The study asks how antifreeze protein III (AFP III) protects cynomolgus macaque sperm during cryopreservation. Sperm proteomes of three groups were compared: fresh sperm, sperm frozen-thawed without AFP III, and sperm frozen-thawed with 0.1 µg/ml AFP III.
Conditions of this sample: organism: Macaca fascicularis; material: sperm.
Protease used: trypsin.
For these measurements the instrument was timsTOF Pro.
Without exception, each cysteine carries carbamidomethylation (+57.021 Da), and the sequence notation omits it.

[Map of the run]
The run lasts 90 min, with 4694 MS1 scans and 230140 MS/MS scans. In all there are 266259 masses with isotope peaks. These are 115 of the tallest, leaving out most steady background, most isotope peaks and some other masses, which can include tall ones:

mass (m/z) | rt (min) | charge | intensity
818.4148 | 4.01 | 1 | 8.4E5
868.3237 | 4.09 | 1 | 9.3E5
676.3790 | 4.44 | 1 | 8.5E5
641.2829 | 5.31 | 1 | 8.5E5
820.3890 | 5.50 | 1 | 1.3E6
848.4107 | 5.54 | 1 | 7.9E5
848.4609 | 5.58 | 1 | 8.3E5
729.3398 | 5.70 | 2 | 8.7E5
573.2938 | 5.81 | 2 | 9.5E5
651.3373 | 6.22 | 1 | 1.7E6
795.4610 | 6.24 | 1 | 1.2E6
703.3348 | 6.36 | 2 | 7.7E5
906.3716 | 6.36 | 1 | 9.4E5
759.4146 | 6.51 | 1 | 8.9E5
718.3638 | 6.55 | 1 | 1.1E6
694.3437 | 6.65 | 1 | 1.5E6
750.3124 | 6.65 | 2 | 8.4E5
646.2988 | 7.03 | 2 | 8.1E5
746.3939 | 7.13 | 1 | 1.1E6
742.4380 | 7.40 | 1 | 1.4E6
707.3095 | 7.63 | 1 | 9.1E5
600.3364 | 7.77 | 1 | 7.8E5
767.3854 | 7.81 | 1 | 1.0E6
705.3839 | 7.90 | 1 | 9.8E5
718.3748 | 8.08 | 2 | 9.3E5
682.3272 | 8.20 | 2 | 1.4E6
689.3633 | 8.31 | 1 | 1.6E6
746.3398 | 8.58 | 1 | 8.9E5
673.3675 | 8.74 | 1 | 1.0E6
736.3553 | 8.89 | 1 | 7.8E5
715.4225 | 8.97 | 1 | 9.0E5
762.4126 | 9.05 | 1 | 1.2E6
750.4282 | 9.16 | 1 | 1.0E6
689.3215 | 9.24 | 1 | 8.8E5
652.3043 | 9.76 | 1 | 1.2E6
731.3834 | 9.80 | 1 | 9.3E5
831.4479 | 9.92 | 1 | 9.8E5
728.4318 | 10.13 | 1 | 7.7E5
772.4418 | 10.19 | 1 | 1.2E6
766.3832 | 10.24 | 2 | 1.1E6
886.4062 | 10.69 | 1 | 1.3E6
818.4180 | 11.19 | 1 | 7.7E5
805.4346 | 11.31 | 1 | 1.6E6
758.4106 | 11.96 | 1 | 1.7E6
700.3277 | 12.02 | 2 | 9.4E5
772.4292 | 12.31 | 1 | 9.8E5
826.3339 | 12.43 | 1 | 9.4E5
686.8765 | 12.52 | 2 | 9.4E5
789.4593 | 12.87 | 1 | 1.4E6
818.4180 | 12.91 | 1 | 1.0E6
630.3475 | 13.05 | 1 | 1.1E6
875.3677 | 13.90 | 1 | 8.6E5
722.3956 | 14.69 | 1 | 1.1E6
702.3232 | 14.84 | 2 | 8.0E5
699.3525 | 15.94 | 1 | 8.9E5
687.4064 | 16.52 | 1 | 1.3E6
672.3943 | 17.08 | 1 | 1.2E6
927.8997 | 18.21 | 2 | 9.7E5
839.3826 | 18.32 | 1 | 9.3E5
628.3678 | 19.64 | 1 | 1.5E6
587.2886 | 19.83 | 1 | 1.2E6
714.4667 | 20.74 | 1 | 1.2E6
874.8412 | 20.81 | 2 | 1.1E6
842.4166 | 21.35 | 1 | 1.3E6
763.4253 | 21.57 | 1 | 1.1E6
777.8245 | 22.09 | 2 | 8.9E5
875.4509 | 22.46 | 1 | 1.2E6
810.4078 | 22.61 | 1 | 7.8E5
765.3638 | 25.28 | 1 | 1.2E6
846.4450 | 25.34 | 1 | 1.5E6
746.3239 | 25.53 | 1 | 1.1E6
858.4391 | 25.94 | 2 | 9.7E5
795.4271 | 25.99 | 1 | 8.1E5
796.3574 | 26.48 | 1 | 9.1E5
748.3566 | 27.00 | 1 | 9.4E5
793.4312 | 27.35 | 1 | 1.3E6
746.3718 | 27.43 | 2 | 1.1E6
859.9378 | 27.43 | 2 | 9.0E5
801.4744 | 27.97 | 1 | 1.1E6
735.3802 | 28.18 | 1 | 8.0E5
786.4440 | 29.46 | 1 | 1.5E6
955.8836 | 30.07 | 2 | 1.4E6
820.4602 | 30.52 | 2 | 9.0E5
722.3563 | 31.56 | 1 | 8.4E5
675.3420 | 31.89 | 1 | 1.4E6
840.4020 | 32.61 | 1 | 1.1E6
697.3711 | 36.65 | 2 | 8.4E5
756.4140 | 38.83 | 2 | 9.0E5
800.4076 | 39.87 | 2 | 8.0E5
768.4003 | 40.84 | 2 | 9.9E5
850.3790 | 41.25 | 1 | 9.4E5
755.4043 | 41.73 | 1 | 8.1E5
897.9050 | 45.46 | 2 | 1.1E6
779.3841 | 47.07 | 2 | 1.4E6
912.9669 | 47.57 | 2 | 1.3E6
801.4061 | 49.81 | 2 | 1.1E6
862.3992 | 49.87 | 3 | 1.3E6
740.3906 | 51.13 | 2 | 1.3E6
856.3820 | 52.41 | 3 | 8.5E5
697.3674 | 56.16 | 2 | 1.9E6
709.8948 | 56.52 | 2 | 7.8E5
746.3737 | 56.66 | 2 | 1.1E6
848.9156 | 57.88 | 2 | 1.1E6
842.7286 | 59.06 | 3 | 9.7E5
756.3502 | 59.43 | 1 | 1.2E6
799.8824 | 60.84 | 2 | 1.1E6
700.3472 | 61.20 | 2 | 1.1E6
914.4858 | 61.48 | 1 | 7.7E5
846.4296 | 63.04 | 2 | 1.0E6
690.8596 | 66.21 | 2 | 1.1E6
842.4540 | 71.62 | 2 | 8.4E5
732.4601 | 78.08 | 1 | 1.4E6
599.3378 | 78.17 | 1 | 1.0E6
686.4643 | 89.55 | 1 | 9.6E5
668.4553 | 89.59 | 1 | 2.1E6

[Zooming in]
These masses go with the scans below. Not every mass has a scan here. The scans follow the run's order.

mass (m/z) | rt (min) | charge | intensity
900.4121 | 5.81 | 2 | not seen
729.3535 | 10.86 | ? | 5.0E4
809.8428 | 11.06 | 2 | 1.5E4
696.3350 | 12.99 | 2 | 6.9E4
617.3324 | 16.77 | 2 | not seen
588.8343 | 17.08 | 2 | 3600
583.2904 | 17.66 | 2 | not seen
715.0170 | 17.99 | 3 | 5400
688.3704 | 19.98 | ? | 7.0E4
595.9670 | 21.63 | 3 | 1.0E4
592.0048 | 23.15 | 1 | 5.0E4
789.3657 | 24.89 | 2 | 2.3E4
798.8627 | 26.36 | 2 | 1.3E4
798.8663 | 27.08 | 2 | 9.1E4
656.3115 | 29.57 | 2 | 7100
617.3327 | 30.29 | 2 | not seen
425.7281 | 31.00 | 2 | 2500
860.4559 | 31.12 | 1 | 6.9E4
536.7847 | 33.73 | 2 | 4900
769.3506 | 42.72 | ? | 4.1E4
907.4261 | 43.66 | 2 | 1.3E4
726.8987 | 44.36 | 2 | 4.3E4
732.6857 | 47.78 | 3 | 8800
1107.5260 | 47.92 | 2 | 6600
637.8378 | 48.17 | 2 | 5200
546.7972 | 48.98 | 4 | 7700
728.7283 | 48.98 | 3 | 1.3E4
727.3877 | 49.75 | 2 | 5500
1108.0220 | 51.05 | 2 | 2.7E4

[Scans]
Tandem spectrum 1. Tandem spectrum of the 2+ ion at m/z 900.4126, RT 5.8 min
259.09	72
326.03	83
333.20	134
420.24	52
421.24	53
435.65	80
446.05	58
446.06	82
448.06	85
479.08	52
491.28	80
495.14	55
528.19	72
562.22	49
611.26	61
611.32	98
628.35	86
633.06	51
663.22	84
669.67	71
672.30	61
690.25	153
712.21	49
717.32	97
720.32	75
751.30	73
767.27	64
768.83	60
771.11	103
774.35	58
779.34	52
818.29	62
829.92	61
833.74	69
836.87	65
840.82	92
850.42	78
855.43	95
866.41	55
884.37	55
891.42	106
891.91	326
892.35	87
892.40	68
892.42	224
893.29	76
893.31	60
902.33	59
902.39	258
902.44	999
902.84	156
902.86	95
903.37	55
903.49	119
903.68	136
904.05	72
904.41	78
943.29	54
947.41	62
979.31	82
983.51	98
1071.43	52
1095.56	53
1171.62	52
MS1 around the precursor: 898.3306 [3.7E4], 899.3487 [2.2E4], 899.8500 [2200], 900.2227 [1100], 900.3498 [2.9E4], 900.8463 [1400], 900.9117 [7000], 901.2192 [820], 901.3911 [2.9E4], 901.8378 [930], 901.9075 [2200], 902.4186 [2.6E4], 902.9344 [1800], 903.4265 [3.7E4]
Assigned peaks: y4 = 420.24, y5 +A = 491.28, y6 +H = 628.35, b6 = 690.25, y6-NH3 = 611.32, b14-H2O 2+ = 768.83, parent-H2O 2+ = 891.42, parent-NH3 2+ = 891.91
Putative peptide: EESSQEQKPEHASSVK (prob. 65%)

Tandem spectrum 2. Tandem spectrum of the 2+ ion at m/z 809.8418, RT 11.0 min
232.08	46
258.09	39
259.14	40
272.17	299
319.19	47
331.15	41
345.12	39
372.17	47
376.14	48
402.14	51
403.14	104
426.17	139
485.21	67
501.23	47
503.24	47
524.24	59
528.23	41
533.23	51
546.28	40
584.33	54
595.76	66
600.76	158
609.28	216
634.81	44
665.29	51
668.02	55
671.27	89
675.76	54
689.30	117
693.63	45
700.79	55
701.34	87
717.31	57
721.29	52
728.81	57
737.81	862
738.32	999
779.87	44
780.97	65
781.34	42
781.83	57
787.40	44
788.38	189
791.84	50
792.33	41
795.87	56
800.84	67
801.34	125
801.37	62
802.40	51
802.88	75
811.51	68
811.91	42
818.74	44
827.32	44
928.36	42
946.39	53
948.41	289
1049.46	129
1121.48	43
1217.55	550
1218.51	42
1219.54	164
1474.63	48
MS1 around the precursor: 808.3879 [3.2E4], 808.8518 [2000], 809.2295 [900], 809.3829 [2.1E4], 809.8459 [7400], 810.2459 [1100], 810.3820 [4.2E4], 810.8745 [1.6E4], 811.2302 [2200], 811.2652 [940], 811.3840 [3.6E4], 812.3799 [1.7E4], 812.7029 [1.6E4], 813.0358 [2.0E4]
Assigned peaks: y2 +PR = 272.17, y4 +ND = 501.23, y6 +SL = 701.34, y7 +S = 788.38, y8 +C = 948.41, y9 +T = 1049.46, y11 +PA = 1217.55, y11 2+ = 609.28, y12 2+ +C = 689.30, y13 +P = 1474.63, y13 2+ = 737.81, y14 2+ +S = 781.34, b4 = 402.14, b7 +PAT = 671.27, y11-NH3 2+ = 600.76, y13-H2O 2+ = 728.81, parent-H2O 2+ = 800.84, parent-NH3 2+ = 801.34, internal SPC = 345.12, internal PCPA = 426.17, y13 2+ M+1 = 738.32, y14 2+ M+1 = 781.83
Putative peptide: GSPCPATCSSLNDPR (prob. 99%)

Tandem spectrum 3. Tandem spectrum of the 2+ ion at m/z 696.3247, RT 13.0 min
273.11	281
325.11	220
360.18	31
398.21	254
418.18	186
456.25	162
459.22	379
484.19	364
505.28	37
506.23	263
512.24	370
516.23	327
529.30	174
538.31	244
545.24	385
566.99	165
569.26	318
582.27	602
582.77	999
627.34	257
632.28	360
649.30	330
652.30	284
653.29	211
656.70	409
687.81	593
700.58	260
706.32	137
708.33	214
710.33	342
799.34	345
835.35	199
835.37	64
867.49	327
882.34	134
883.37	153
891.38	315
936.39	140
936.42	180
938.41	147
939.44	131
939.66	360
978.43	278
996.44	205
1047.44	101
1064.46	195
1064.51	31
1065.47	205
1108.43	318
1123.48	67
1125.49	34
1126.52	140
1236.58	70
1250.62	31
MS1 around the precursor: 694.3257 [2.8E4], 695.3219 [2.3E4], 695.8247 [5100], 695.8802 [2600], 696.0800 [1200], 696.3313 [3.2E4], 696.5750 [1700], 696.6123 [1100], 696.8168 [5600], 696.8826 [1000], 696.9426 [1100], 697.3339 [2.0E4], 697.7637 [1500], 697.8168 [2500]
Assigned peaks: y4 = 512.24, y5 +H = 649.30, y6 +G = 706.32, y7 +E = 835.37, y7 2+ = 418.18, y8 +T = 936.42, y10 +GA = 1064.46, y11 2+ +V = 582.27, b5 = 456.25, b12 = 1236.58, y5-NH3 = 632.28, y10-NH3 = 1047.44, parent-NH3 2+ = 687.81
Putative peptide: LDVGATEGHDLQH (prob. 98%)

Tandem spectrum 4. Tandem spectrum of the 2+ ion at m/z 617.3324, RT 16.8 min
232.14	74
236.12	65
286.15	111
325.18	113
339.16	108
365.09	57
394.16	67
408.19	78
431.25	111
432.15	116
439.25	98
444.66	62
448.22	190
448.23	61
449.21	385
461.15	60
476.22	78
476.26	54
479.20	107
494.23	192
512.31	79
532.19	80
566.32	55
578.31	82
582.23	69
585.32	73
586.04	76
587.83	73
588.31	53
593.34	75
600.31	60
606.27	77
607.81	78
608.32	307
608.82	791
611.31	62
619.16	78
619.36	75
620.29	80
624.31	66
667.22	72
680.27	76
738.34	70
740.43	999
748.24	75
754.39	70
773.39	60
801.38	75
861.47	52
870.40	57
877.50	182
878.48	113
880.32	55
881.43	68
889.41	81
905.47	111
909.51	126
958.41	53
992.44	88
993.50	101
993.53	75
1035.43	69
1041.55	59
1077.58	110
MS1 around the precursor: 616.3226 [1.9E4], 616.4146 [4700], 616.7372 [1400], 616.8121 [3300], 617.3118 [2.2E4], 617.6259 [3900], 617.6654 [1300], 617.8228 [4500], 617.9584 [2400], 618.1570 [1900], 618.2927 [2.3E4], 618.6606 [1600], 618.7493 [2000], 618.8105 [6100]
Assigned peaks: none made
Putative peptide: not identified

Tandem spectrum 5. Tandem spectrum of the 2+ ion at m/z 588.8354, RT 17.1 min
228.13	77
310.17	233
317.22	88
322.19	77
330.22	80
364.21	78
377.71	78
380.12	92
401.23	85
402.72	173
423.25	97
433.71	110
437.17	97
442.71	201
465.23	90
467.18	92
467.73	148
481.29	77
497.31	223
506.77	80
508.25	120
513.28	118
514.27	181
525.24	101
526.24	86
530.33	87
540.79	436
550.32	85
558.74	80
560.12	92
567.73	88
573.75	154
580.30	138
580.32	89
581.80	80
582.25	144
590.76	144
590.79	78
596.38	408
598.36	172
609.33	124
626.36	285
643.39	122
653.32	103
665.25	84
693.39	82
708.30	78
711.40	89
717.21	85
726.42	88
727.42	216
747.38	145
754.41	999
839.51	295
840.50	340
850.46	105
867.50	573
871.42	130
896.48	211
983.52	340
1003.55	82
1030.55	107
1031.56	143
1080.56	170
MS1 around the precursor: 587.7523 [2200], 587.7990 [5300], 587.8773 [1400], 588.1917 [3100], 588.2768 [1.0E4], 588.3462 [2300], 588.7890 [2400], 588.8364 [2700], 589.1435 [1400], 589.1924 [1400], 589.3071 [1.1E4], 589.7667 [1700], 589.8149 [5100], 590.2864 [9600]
Assigned peaks: y2 +YK = 310.17, y3 +I = 423.25, b4 = 513.28, b5 +L = 626.36, b6 +Q = 754.41, b6 2+ = 377.71, b7 +I = 867.50, b5-NH3 = 609.33, b7-NH3 = 850.46, b8-H2O 2+ = 506.77, a5 = 598.36, a6 = 726.42, parent-NH3 2+ = 580.32
Putative peptide: RLENLQIYK (prob. 95%)

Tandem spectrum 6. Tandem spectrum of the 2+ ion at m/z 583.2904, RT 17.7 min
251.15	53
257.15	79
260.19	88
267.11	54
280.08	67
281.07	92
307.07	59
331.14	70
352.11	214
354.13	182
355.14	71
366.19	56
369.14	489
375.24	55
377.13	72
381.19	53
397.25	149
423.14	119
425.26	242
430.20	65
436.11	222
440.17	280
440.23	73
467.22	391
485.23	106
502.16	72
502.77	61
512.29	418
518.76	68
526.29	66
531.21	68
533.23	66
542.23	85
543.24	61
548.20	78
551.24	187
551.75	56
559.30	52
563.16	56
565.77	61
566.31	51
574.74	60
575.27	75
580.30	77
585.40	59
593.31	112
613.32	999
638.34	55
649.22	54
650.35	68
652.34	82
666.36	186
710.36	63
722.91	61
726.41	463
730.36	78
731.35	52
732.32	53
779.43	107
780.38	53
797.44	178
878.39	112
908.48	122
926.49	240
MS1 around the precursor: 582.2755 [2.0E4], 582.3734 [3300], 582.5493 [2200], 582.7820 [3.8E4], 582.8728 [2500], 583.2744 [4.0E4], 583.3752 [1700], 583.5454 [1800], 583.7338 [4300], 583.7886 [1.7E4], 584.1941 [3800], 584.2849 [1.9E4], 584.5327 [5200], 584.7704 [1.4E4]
Assigned peaks: y2 +LK = 260.19, y3 +H = 397.25, y4 +E = 526.29, y5 +S = 613.32, y6 +L = 726.41, y7 +A = 797.44, y8 +E = 926.49, b3 +(pyro)-QQE = 369.14, b4 +A = 440.17, y7-H2O = 779.43, y8-H2O = 908.48, y9-H2O 2+ = 518.76, b3-NH3 = 352.11, b4-NH3 = 423.14, internal HL = 251.15, internal EH = 267.11, internal LSEH = 467.22
Putative peptide: (pyro)-QQEALSEHLK (prob. 99%)

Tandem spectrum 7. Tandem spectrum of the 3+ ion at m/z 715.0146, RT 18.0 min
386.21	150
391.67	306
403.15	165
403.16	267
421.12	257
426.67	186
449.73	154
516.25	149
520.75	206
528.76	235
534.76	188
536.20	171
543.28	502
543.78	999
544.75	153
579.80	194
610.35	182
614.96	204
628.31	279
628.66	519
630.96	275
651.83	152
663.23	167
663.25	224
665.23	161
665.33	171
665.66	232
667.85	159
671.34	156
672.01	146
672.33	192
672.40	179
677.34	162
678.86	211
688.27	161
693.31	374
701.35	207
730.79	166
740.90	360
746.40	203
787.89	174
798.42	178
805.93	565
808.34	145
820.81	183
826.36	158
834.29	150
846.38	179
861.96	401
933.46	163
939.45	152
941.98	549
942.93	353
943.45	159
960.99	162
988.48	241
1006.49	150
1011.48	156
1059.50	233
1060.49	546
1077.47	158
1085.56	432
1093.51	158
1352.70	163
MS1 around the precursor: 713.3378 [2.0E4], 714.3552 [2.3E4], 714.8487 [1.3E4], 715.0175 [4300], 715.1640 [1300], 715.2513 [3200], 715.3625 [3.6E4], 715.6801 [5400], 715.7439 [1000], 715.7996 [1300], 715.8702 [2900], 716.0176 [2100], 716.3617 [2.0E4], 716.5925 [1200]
Assigned peaks: y6 = 746.40, y8 +QN = 988.48, y9 +P = 1085.56, y9 2+ = 543.28, y12 +PVA = 1352.70, y13 2+ +K = 740.90, y15 2+ +LE = 861.96, y16 2+ +C = 941.98, y17 2+ +E = 1006.49, y17 3+ = 671.34, b3 +MEC = 421.12, b5 +LE = 663.25, y12-H2O 2+ = 667.85, y16-NH3 2+ = 933.46, b9-H2O 2+ = 520.75, internal ECL = 403.16
Putative peptide: MECLEKPVAPQNDKNEIK (prob. 90%)

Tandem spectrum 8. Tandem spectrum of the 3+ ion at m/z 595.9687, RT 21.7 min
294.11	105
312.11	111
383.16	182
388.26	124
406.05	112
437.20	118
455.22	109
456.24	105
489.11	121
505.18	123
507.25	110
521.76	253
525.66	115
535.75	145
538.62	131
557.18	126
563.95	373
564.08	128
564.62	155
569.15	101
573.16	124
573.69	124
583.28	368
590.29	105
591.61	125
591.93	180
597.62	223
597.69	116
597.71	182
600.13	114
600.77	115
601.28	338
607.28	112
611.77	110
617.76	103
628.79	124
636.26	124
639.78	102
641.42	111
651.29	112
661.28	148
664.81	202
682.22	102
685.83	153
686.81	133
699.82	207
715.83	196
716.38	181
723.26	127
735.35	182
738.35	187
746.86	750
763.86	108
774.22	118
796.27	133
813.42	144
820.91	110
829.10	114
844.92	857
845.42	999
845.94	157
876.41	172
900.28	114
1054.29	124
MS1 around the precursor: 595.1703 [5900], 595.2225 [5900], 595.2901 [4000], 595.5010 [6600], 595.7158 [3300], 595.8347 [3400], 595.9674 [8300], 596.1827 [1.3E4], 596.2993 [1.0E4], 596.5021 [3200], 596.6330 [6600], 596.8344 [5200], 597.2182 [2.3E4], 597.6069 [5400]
Assigned peaks: y4 = 388.26, y8 = 716.38, y9 +C = 876.41, y10 2+ +H = 507.25, y14 2+ = 746.86, y16 2+ +PV = 844.92, b9 2+ = 535.75, b11 2+ +EG = 628.79, b13 2+ +AA = 699.82, b14 2+ +A = 735.35, b15 2+ +G = 763.86, y12-NH3 2+ = 611.77, y14-NH3 2+ = 738.35, parent-NH3 3+ = 590.29, y16 2+ M+1 = 845.42
Putative peptide: PPVPRPEHCEGAAAGLK (prob. 99%)

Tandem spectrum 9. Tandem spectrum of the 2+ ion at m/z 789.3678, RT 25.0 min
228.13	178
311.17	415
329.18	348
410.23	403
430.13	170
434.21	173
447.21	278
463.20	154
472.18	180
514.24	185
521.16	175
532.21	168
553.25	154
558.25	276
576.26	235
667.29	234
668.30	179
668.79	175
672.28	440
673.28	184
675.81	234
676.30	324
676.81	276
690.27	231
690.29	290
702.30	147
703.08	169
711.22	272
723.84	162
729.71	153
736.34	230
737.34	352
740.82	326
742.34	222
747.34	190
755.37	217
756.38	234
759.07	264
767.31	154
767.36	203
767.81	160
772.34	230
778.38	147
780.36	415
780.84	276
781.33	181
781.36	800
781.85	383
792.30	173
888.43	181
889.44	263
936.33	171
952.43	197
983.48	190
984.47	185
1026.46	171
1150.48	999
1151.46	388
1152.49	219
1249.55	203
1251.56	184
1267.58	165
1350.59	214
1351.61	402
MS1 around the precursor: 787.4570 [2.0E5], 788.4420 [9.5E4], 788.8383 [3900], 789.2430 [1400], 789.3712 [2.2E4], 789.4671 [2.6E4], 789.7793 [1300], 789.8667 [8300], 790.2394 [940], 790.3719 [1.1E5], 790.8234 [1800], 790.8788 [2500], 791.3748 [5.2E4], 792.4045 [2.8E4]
Assigned peaks: y4 = 447.21, y5 +E = 576.26, y6 +N = 690.29, y8 +YV = 952.43, y10 +DT(-h2o) = 1150.48, y11 +V = 1249.55, y12 +T = 1350.59, y12 2+ = 675.81, b2 +NL = 228.13, b3 +T = 329.18, b8 = 888.43, y5-H2O = 558.25, y6-H2O = 672.28, y6-NH3 = 673.28, y12-NH3 2+ = 667.29, y13-NH3 2+ = 723.84, b3-H2O = 311.17, b4-H2O = 410.23, b7-NH3 = 772.34, b9-H2O = 984.47, parent-H2O 2+ = 780.36, parent-NH3 2+ = 780.84
Putative peptide: NLTVDT(-h2o)YVNENGEK (prob. 55%) / NLTVD(-h2o)TYVNENGEK (prob. 35%)
These differ only in where the modification sits.

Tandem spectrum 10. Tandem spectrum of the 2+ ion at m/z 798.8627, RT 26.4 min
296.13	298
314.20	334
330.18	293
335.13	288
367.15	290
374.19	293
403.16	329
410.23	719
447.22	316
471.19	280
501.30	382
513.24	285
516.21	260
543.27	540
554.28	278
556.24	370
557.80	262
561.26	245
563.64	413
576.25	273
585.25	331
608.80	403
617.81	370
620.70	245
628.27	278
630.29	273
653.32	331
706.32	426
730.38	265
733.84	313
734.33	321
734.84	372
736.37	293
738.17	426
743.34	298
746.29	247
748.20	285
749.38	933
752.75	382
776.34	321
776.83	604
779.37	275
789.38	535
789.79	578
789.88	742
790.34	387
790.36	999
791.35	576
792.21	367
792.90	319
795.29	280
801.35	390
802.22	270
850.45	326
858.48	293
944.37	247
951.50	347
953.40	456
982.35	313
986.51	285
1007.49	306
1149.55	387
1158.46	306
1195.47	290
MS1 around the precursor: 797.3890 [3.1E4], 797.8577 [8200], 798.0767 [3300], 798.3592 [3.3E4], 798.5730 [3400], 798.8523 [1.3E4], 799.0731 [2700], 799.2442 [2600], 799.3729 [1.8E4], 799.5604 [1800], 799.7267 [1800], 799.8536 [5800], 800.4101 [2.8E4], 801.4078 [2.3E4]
Assigned peaks: y4 = 447.22, y5 +E = 576.25, y7 +VN(deam) = 790.36, y8 +Y = 953.40, y10 2+ +DT = 585.25, b5 = 543.27, b4-H2O = 410.23, b7-H2O = 789.38, parent-H2O 2+ = 789.88
Putative peptide: NLTVDTYVN(deam)ENGEK (prob. 45%)

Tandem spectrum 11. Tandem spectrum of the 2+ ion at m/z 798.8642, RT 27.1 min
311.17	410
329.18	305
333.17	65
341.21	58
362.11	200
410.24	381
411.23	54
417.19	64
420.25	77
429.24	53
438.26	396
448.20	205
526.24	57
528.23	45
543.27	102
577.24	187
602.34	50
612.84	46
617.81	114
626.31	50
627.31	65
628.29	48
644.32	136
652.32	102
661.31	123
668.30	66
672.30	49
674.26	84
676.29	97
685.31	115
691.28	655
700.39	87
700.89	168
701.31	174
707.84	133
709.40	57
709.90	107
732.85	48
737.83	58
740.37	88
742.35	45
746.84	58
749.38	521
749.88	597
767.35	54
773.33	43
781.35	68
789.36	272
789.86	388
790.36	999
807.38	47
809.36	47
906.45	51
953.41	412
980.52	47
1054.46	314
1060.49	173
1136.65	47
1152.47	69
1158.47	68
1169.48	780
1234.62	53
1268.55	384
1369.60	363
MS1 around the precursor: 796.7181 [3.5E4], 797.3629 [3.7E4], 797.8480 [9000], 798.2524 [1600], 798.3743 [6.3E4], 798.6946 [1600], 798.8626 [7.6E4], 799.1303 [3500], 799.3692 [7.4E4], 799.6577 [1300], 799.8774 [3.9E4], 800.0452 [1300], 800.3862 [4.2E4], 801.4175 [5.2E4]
Assigned peaks: y3 +GEK = 333.17, y4 +N(deam) = 448.20, y5 +E = 577.24, y6 +N = 691.28, y7 +V = 790.36, y8 +Y = 953.41, y9 +T = 1054.46, y10 +D = 1169.48, y11 +V = 1268.55, y12 +T = 1369.60, y12 2+ = 685.31, b3 +NLT = 329.18, b5 +VD = 543.27, b6 +T = 644.32, b7 +Y = 807.38, b8 +V = 906.45, y6-NH3 = 674.26, y7-NH3 = 773.33, y10-NH3 = 1152.47, y12-H2O 2+ = 676.29, b3-H2O = 311.17, b4-H2O = 410.24, b5-NH3 = 526.24, b6-H2O = 626.31, b7-H2O = 789.36, parent-H2O 2+ = 789.86, internal TVDT = 417.19
Putative peptide: NLTVDTYVNEN(deam)GEK (prob. 98%)

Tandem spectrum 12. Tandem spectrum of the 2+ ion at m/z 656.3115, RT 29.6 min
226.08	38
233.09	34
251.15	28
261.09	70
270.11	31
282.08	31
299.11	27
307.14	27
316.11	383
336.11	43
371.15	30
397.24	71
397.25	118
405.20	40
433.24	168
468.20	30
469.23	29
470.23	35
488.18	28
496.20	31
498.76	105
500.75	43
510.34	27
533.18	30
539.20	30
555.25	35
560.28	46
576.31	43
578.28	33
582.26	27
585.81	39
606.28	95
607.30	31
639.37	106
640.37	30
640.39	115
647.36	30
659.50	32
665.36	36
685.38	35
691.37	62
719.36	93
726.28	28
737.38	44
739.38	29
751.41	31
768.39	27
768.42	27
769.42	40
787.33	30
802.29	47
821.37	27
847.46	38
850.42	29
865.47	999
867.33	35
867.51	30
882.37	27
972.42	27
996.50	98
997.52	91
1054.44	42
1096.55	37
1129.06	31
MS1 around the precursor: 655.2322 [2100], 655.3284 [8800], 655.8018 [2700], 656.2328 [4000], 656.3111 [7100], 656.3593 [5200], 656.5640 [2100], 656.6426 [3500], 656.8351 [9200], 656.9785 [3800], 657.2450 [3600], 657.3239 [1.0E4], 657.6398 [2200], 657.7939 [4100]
Assigned peaks: y3 +HLK = 397.25, y4 +I = 510.34, y5 +E = 639.37, y6 +E = 768.42, y7 +P = 865.47, y7 2+ = 433.24, y8 +M = 996.50, y8 2+ = 498.76, b3 +GEE = 316.11, b7 = 802.29, y7-H2O = 847.46, internal EM-CO = 233.09, internal IH = 251.15, internal EM = 261.09, internal PEEIH = 606.28, internal PEEIHL = 719.36
Putative peptide: GEEMPEEIHLK (prob. 99%)

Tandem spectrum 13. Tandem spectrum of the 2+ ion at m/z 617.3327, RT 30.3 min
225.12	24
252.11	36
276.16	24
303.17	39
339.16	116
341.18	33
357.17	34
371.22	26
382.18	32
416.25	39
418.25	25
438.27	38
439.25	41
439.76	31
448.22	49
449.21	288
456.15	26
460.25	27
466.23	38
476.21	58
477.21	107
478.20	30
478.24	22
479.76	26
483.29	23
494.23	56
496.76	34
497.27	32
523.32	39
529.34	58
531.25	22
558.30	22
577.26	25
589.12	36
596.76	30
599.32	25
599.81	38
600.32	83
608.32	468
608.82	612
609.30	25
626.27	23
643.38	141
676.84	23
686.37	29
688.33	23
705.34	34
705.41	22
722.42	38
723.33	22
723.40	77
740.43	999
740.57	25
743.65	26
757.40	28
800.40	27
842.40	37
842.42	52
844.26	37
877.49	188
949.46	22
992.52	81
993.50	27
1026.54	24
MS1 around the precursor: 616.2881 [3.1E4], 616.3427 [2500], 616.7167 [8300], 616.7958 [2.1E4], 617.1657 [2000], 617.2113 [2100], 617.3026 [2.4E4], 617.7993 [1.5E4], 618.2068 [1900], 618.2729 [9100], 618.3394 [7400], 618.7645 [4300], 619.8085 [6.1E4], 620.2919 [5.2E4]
Assigned peaks: y3 +IQR = 416.25, y4 +L = 529.34, y5 +N = 643.38, y6 +P = 740.43, y7 +H = 877.49, y7 2+ = 439.25, y8 +D = 992.52, y8 2+ = 496.76, b3 +QLD = 357.17, b4 +H = 494.23, y6-NH3 = 723.40, b2-NH3 = 225.12, b3-H2O = 339.16, b4-H2O = 476.21, b4-NH3 = 477.21, b7-H2O = 800.40, parent-H2O 2+ = 608.32, parent-NH3 2+ = 608.82, internal PNLI = 438.27
Putative peptide: QLDHPNLIQR (prob. 99%)

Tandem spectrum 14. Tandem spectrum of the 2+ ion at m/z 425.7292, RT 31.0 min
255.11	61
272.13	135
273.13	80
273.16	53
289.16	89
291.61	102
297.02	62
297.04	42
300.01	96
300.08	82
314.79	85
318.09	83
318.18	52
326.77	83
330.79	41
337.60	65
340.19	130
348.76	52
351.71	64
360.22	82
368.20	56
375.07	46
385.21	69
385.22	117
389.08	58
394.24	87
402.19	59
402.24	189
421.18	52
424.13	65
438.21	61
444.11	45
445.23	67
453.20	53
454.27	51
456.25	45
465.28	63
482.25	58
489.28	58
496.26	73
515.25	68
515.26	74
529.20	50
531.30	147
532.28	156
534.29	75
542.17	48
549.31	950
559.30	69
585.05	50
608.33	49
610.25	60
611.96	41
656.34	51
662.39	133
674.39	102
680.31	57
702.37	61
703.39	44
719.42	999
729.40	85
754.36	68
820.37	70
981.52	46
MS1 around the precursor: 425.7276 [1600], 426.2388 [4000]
Assigned peaks: y2 +NR = 289.16, y3 +L = 402.24, y4 +F = 549.31, y5 +I = 662.39, y6 +G = 719.42, y6 2+ = 360.22, y2-NH3 = 272.13, y3-NH3 = 385.22, y4-H2O = 531.30, y4-NH3 = 532.28, internal GIF = 318.18
Putative peptide: MGIFLNR (prob. 99%)

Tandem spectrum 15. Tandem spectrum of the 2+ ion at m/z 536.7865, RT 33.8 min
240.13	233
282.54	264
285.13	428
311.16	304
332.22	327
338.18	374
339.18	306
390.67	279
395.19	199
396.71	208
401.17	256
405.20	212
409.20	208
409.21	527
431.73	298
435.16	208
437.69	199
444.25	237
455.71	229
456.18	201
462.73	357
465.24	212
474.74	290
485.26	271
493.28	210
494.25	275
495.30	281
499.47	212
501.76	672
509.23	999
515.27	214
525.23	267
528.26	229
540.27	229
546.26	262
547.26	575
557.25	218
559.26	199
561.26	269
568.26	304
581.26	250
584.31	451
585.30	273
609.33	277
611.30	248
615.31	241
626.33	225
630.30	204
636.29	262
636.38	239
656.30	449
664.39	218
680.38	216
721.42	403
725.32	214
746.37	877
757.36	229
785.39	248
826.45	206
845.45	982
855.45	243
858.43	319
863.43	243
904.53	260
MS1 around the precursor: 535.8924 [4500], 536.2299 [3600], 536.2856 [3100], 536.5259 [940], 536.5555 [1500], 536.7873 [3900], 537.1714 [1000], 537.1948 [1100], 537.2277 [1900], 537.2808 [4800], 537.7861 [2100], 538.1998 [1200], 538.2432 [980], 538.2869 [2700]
Assigned peaks: y3 +FDK = 409.21, y4 +H = 546.26, y6 +TV = 746.37, y7 +V = 845.45, b6 = 664.39, y4-H2O = 528.26, a6 = 636.38
Putative peptide: NLVTVHFDK (prob. 95%)

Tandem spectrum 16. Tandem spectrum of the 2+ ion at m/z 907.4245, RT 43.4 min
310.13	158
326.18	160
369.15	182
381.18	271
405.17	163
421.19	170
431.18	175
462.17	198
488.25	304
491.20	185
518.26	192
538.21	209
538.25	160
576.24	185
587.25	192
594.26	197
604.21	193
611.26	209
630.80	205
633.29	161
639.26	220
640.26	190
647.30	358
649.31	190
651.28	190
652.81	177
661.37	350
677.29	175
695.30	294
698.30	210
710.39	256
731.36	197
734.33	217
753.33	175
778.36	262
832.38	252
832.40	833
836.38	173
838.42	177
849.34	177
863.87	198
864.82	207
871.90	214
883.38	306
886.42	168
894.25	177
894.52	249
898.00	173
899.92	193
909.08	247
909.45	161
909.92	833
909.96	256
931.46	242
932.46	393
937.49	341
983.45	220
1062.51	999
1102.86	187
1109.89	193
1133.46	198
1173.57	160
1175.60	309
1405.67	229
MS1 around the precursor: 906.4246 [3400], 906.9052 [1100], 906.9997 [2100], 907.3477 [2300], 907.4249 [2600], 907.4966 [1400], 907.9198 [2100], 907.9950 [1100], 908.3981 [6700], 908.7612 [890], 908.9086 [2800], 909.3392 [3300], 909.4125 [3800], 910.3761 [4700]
Assigned peaks: y7 = 731.36, y8 +T = 832.40, y9 +V = 931.46, y10 +M = 1062.51, y11 +L = 1175.60, y13 +ET = 1405.67, b5 = 538.21, b6 +T = 639.26, b8 +LM = 883.38, b7-H2O = 734.33
Putative peptide: STGYETLMVTSEDGIT(-h2o)K (prob. 15%) / STGYETLMVTS(-h2o)EDGITK (prob. 10%) / STGYETLMVTSED(-h2o)GITK (prob. 10%) / STGYETLMVTSE(-h2o)DGITK (prob. 5%)
These differ only in where the modification sits.

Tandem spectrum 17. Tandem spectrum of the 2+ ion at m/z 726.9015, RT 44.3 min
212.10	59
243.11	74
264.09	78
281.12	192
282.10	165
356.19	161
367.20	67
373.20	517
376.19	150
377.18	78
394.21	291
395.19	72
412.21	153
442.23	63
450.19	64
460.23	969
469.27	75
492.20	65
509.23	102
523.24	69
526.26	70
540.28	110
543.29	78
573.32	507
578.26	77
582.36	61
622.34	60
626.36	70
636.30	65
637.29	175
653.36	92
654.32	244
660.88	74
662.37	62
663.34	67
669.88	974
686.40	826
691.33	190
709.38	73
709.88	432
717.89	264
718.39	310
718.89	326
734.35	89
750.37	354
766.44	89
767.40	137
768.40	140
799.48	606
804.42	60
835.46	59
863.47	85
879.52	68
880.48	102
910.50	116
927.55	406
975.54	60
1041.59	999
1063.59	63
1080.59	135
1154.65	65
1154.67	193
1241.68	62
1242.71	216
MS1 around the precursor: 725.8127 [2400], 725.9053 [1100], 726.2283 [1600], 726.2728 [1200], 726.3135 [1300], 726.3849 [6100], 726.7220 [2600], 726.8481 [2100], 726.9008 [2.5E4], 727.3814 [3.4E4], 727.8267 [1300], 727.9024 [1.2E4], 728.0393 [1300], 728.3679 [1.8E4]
Assigned peaks: y3 +PEK = 373.20, y4 +S = 460.23, y5 +L = 573.32, y6 +L = 686.40, y7 +I = 799.48, y8 +Q = 927.55, y9 +N = 1041.59, y10 +I = 1154.67, y12 2+ +PS = 669.88, b2 +NP = 212.10, b4 +SI = 412.21, b5 +N = 526.26, b6 +Q = 654.32, b7 +I = 767.40, b8 +L = 880.48, b10 +LS = 1080.59, y4-H2O = 442.23, b3-H2O = 281.12, b3-NH3 = 282.10, b4-H2O = 394.21, b4-NH3 = 395.19, b5-NH3 = 509.23, b6-H2O = 636.30, b6-NH3 = 637.29, b7-NH3 = 750.37, parent-H2O 2+ = 717.89, parent-NH3 2+ = 718.39, internal NQ = 243.11, internal INQI = 469.27, internal PSINQ = 540.28, internal PSINQI = 653.36, parent-NH3 2+ M+1 = 718.89
Putative peptide: NPSINQILLSPEK (prob. 99%)

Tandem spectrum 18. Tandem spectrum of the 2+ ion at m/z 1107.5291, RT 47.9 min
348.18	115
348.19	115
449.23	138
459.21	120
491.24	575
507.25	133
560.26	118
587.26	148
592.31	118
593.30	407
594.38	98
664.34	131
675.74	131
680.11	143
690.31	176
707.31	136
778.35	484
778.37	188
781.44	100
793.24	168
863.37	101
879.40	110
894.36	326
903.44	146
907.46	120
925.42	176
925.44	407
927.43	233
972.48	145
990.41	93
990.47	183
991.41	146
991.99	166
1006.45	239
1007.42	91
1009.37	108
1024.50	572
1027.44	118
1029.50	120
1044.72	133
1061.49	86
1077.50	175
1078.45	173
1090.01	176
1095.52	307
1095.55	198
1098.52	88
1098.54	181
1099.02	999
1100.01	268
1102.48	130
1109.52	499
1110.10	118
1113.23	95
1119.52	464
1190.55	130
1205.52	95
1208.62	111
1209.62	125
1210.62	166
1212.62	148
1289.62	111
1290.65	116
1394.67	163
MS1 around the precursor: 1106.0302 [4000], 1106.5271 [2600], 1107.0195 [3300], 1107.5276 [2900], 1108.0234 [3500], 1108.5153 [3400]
Assigned peaks: y5 = 592.31, y7 +DA = 778.37, y8 +F = 925.44, y9 +V = 1024.50, y10 +A = 1095.55, y11 +I = 1208.62, y18 2+ = 990.47, b3 +AYL = 348.19, b4 +T = 449.23, b6 +EE = 707.31, b9 +NGQ = 1006.45, b10 +I = 1119.52, b11 +A = 1190.55, b12 +V = 1289.62, y10-H2O = 1077.50, y17-NH3 2+ = 925.42, b5-H2O = 560.26, b10-NH3 = 1102.48, parent-H2O 2+ = 1098.54, parent-NH3 2+ = 1099.02, y11 M+1 = 1209.62, y11 M+2 = 1210.62
Putative peptide: AYLTEENGQIAVFDATNTTR (prob. 99%)

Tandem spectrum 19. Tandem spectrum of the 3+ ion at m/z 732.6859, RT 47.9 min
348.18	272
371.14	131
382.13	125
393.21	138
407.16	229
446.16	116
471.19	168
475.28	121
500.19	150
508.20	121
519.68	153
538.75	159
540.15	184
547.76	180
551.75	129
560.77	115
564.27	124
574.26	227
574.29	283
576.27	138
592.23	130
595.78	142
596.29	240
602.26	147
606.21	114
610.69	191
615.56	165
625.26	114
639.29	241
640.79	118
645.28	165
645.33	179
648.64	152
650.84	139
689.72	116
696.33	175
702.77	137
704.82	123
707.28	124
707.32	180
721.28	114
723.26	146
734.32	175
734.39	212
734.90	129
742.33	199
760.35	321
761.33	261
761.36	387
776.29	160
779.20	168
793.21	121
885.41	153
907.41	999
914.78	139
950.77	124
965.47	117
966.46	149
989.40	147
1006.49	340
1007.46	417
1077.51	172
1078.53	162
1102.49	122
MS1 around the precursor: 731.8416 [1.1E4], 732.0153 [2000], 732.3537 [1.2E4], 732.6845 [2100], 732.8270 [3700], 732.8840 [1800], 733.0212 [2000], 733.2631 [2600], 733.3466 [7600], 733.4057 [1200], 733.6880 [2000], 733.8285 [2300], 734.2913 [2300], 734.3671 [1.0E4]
Assigned peaks: y5 = 574.29, y6 +A = 645.33, y7 +D = 760.35, y8 +F = 907.41, y9 +V = 1006.49, y10 +A = 1077.51, b3 +AYL = 348.18, b6 +TEE = 707.32, y7-H2O = 742.33, y12-H2O 2+ = 650.84, b9-NH3 = 989.40, b10-NH3 = 1102.49
Putative peptide: AYLTEENGQIAVFDAT(-h2o)NTTR (prob. 15%) / AYLTEENGQIAVFDATNT(-h2o)TR (prob. 15%) / AYLTEENGQIAVFDATNTT(-h2o)R (prob. 15%)
These differ only in where the modification sits.

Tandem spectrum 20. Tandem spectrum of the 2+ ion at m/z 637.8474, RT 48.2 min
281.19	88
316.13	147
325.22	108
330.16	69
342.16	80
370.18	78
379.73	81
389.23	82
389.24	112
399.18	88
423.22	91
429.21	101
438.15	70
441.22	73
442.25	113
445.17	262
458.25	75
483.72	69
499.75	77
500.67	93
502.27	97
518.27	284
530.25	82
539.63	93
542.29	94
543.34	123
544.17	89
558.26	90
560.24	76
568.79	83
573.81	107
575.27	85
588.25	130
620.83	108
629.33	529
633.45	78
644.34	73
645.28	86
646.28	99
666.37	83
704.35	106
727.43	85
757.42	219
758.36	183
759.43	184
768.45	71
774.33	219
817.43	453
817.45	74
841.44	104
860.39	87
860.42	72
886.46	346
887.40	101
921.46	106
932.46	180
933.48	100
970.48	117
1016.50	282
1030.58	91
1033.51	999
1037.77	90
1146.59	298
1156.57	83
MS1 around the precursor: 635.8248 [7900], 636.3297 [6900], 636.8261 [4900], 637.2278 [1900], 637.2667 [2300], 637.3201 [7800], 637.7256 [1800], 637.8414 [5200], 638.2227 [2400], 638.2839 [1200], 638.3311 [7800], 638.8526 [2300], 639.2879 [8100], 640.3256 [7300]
Assigned peaks: y3 +ELK = 389.24, y4 +E = 518.27, y5 +W = 704.35, y6 +I = 817.45, y7 +D = 932.46, y8 +T = 1033.51, y9 +L = 1146.59, y9 2+ = 573.81, b4 = 458.25, b6 +IW = 757.42, b7 +E = 886.46, y8-NH3 = 1016.50, b3-H2O = 325.22, b4-NH3 = 441.22, b8-NH3 2+ = 499.75, parent-NH3 2+ = 629.33, internal IWE = 429.21, internal WEE = 445.17
Putative peptide: KLTDIWEELK (prob. 99%)

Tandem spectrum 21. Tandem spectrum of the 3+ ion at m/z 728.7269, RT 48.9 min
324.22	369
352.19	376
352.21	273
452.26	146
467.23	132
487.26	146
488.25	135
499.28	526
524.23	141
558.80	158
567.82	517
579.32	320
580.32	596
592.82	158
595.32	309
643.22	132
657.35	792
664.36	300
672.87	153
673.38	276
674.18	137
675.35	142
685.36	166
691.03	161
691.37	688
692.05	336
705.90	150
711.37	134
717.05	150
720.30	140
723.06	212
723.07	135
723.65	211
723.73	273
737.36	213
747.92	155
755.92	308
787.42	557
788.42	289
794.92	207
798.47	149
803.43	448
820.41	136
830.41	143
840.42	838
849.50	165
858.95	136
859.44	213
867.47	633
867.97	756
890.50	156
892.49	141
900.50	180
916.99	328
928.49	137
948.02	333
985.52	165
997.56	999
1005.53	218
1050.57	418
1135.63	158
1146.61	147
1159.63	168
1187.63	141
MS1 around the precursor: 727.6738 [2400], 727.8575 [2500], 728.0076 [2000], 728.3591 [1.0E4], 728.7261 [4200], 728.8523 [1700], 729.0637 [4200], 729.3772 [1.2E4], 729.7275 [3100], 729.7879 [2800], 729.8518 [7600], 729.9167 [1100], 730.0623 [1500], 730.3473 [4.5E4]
Assigned peaks: y7 = 787.42, y8 +I = 900.50, y9 +P = 997.56, y9 2+ = 499.28, y10 2+ +H = 567.82, y12 2+ +PI = 672.87, y14 2+ +FN = 803.43, y15 2+ +Q = 867.47, y16 2+ +V = 916.99, y17 2+ +H = 985.52, y17 3+ = 657.35, y18 3+ +T = 691.03, b3 +ITH = 352.19, b5 +VQ = 579.32, b7 +FN = 840.42, b9 +PI = 1050.57, b10 +H = 1187.63, b13 2+ +PII = 755.92, b16 2+ +IVG = 890.50, b17 2+ +D = 948.02, b18 2+ +D = 1005.53, y10-H2O 2+ = 558.80, y12-NH3 2+ = 664.36, y14-NH3 2+ = 794.92, y15-NH3 2+ = 858.95, a10 = 1159.63, parent-NH3 3+ = 723.06, internal PII = 324.22, y15 2+ M+1 = 867.97
Putative peptide: ITHVQFNPIHPIIIVGDDR (prob. 99%)

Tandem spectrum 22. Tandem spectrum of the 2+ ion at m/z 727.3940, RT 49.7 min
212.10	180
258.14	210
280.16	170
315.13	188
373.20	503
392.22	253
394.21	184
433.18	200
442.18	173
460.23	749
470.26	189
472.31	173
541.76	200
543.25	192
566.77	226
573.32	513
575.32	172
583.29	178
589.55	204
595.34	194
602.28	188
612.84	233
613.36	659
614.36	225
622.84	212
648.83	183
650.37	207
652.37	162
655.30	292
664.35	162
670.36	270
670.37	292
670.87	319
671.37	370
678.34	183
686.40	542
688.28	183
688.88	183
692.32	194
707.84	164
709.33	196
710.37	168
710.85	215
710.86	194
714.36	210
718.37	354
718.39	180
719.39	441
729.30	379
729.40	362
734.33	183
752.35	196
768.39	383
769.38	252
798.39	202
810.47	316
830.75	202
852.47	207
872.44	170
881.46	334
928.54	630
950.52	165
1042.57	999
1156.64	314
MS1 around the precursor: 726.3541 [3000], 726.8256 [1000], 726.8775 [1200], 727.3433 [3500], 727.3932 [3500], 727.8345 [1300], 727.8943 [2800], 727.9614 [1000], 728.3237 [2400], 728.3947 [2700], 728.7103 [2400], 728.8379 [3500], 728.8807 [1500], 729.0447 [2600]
Relative to scan 17, the neutral mass is about 0.98 Da heavier. Recurring here: that scan's b2, y3, y4, y5 and y6. Shifted by that mass, divided by the ion's charge: that scan's b6 to 655.30, b7 to 768.39, b8 to 881.46, y9 to 1042.57, y12 2+ to 670.37.
Assigned peaks: y3 +PEK = 373.20, y4 +S = 460.23, y5 +L = 573.32, y6 +L = 686.40, y9 +N(deam)QI = 1042.57, y12 2+ +PSI = 670.37, b2 +NP = 212.10, b6 = 655.30, b7 +I = 768.39, b8 +L = 881.46, y2-H2O = 258.14, y11-H2O 2+ = 612.84, b4-H2O = 394.21, parent-H2O 2+ = 718.39, internal IN(deam)QI = 470.26
Putative peptide: NPSIN(deam)QILLSPEK (prob. 70%) / NPSINQ(deam)ILLSPEK (prob. 25%)
These differ only in where the modification sits.

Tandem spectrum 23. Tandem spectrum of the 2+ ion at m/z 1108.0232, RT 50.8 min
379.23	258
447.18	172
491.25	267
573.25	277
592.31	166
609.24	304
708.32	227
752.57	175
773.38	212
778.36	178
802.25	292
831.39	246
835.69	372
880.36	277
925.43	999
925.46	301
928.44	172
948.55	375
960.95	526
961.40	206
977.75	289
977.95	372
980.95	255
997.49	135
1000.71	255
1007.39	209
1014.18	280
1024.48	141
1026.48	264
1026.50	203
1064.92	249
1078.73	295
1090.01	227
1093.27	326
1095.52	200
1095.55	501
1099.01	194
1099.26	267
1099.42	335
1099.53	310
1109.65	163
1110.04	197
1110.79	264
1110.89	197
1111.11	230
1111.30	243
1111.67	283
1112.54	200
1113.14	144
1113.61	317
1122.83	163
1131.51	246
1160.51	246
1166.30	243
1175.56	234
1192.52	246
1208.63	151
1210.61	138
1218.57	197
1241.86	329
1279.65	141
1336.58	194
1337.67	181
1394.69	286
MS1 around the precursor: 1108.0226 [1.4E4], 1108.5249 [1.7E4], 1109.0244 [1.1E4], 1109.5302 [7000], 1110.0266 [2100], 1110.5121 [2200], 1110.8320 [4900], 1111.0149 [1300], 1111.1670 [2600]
Compared with scan 18, the neutral mass is about 0.99 Da heavier. Shared peaks include scan 18's y5, y7, y8, y10 and y11.
Assigned peaks: y4 = 491.25, y5 +T = 592.31, y7 +DA = 778.36, y8 +F = 925.43, y10 +AV = 1095.55, y11 +I = 1208.63, y12 +Q(deam) = 1337.67, y13 +G = 1394.69, parent-H2O 2+ = 1099.01, parent-NH3 2+ = 1099.53
Putative peptide: AYLTEENGQ(deam)IAVFDATNTTR (prob. 85%)

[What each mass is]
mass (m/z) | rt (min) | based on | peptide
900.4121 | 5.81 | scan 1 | EESSQEQKPEHASSVK (uncertain)
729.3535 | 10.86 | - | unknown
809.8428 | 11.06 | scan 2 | GSPCPATCSSLNDPR
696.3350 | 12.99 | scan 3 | LDVGATEGHDLQH
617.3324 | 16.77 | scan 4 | unknown
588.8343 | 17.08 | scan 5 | RLENLQIYK
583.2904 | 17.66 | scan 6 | (pyro)-QQEALSEHLK
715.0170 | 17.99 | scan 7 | MECLEKPVAPQNDKNEIK
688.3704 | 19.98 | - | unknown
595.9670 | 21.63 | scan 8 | PPVPRPEHCEGAAAGLK
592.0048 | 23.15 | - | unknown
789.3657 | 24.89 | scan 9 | NLTVDT(-h2o)YVNENGEK (site uncertain)
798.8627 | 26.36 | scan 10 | NLTVDTYVN(deam)ENGEK (only a guess)
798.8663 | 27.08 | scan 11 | NLTVDTYVNEN(deam)GEK
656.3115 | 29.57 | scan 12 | GEEMPEEIHLK
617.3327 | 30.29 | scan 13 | QLDHPNLIQR
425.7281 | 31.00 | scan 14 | MGIFLNR
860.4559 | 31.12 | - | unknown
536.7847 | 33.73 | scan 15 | NLVTVHFDK
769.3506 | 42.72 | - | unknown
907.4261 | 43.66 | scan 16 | STGYETLMVTSEDGIT(-h2o)K (only a guess)
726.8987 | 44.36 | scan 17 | NPSINQILLSPEK
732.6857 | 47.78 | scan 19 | AYLTEENGQIAVFDAT(-h2o)NTTR (only a guess)
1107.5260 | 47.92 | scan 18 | AYLTEENGQIAVFDATNTTR
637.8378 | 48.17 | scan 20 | KLTDIWEELK
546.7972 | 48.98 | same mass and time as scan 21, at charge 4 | ITHVQFNPIHPIIIVGDDR
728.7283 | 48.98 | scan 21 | ITHVQFNPIHPIIIVGDDR
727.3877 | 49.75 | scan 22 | NPSIN(deam)QILLSPEK (site uncertain)
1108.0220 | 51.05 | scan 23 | AYLTEENGQ(deam)IAVFDATNTTR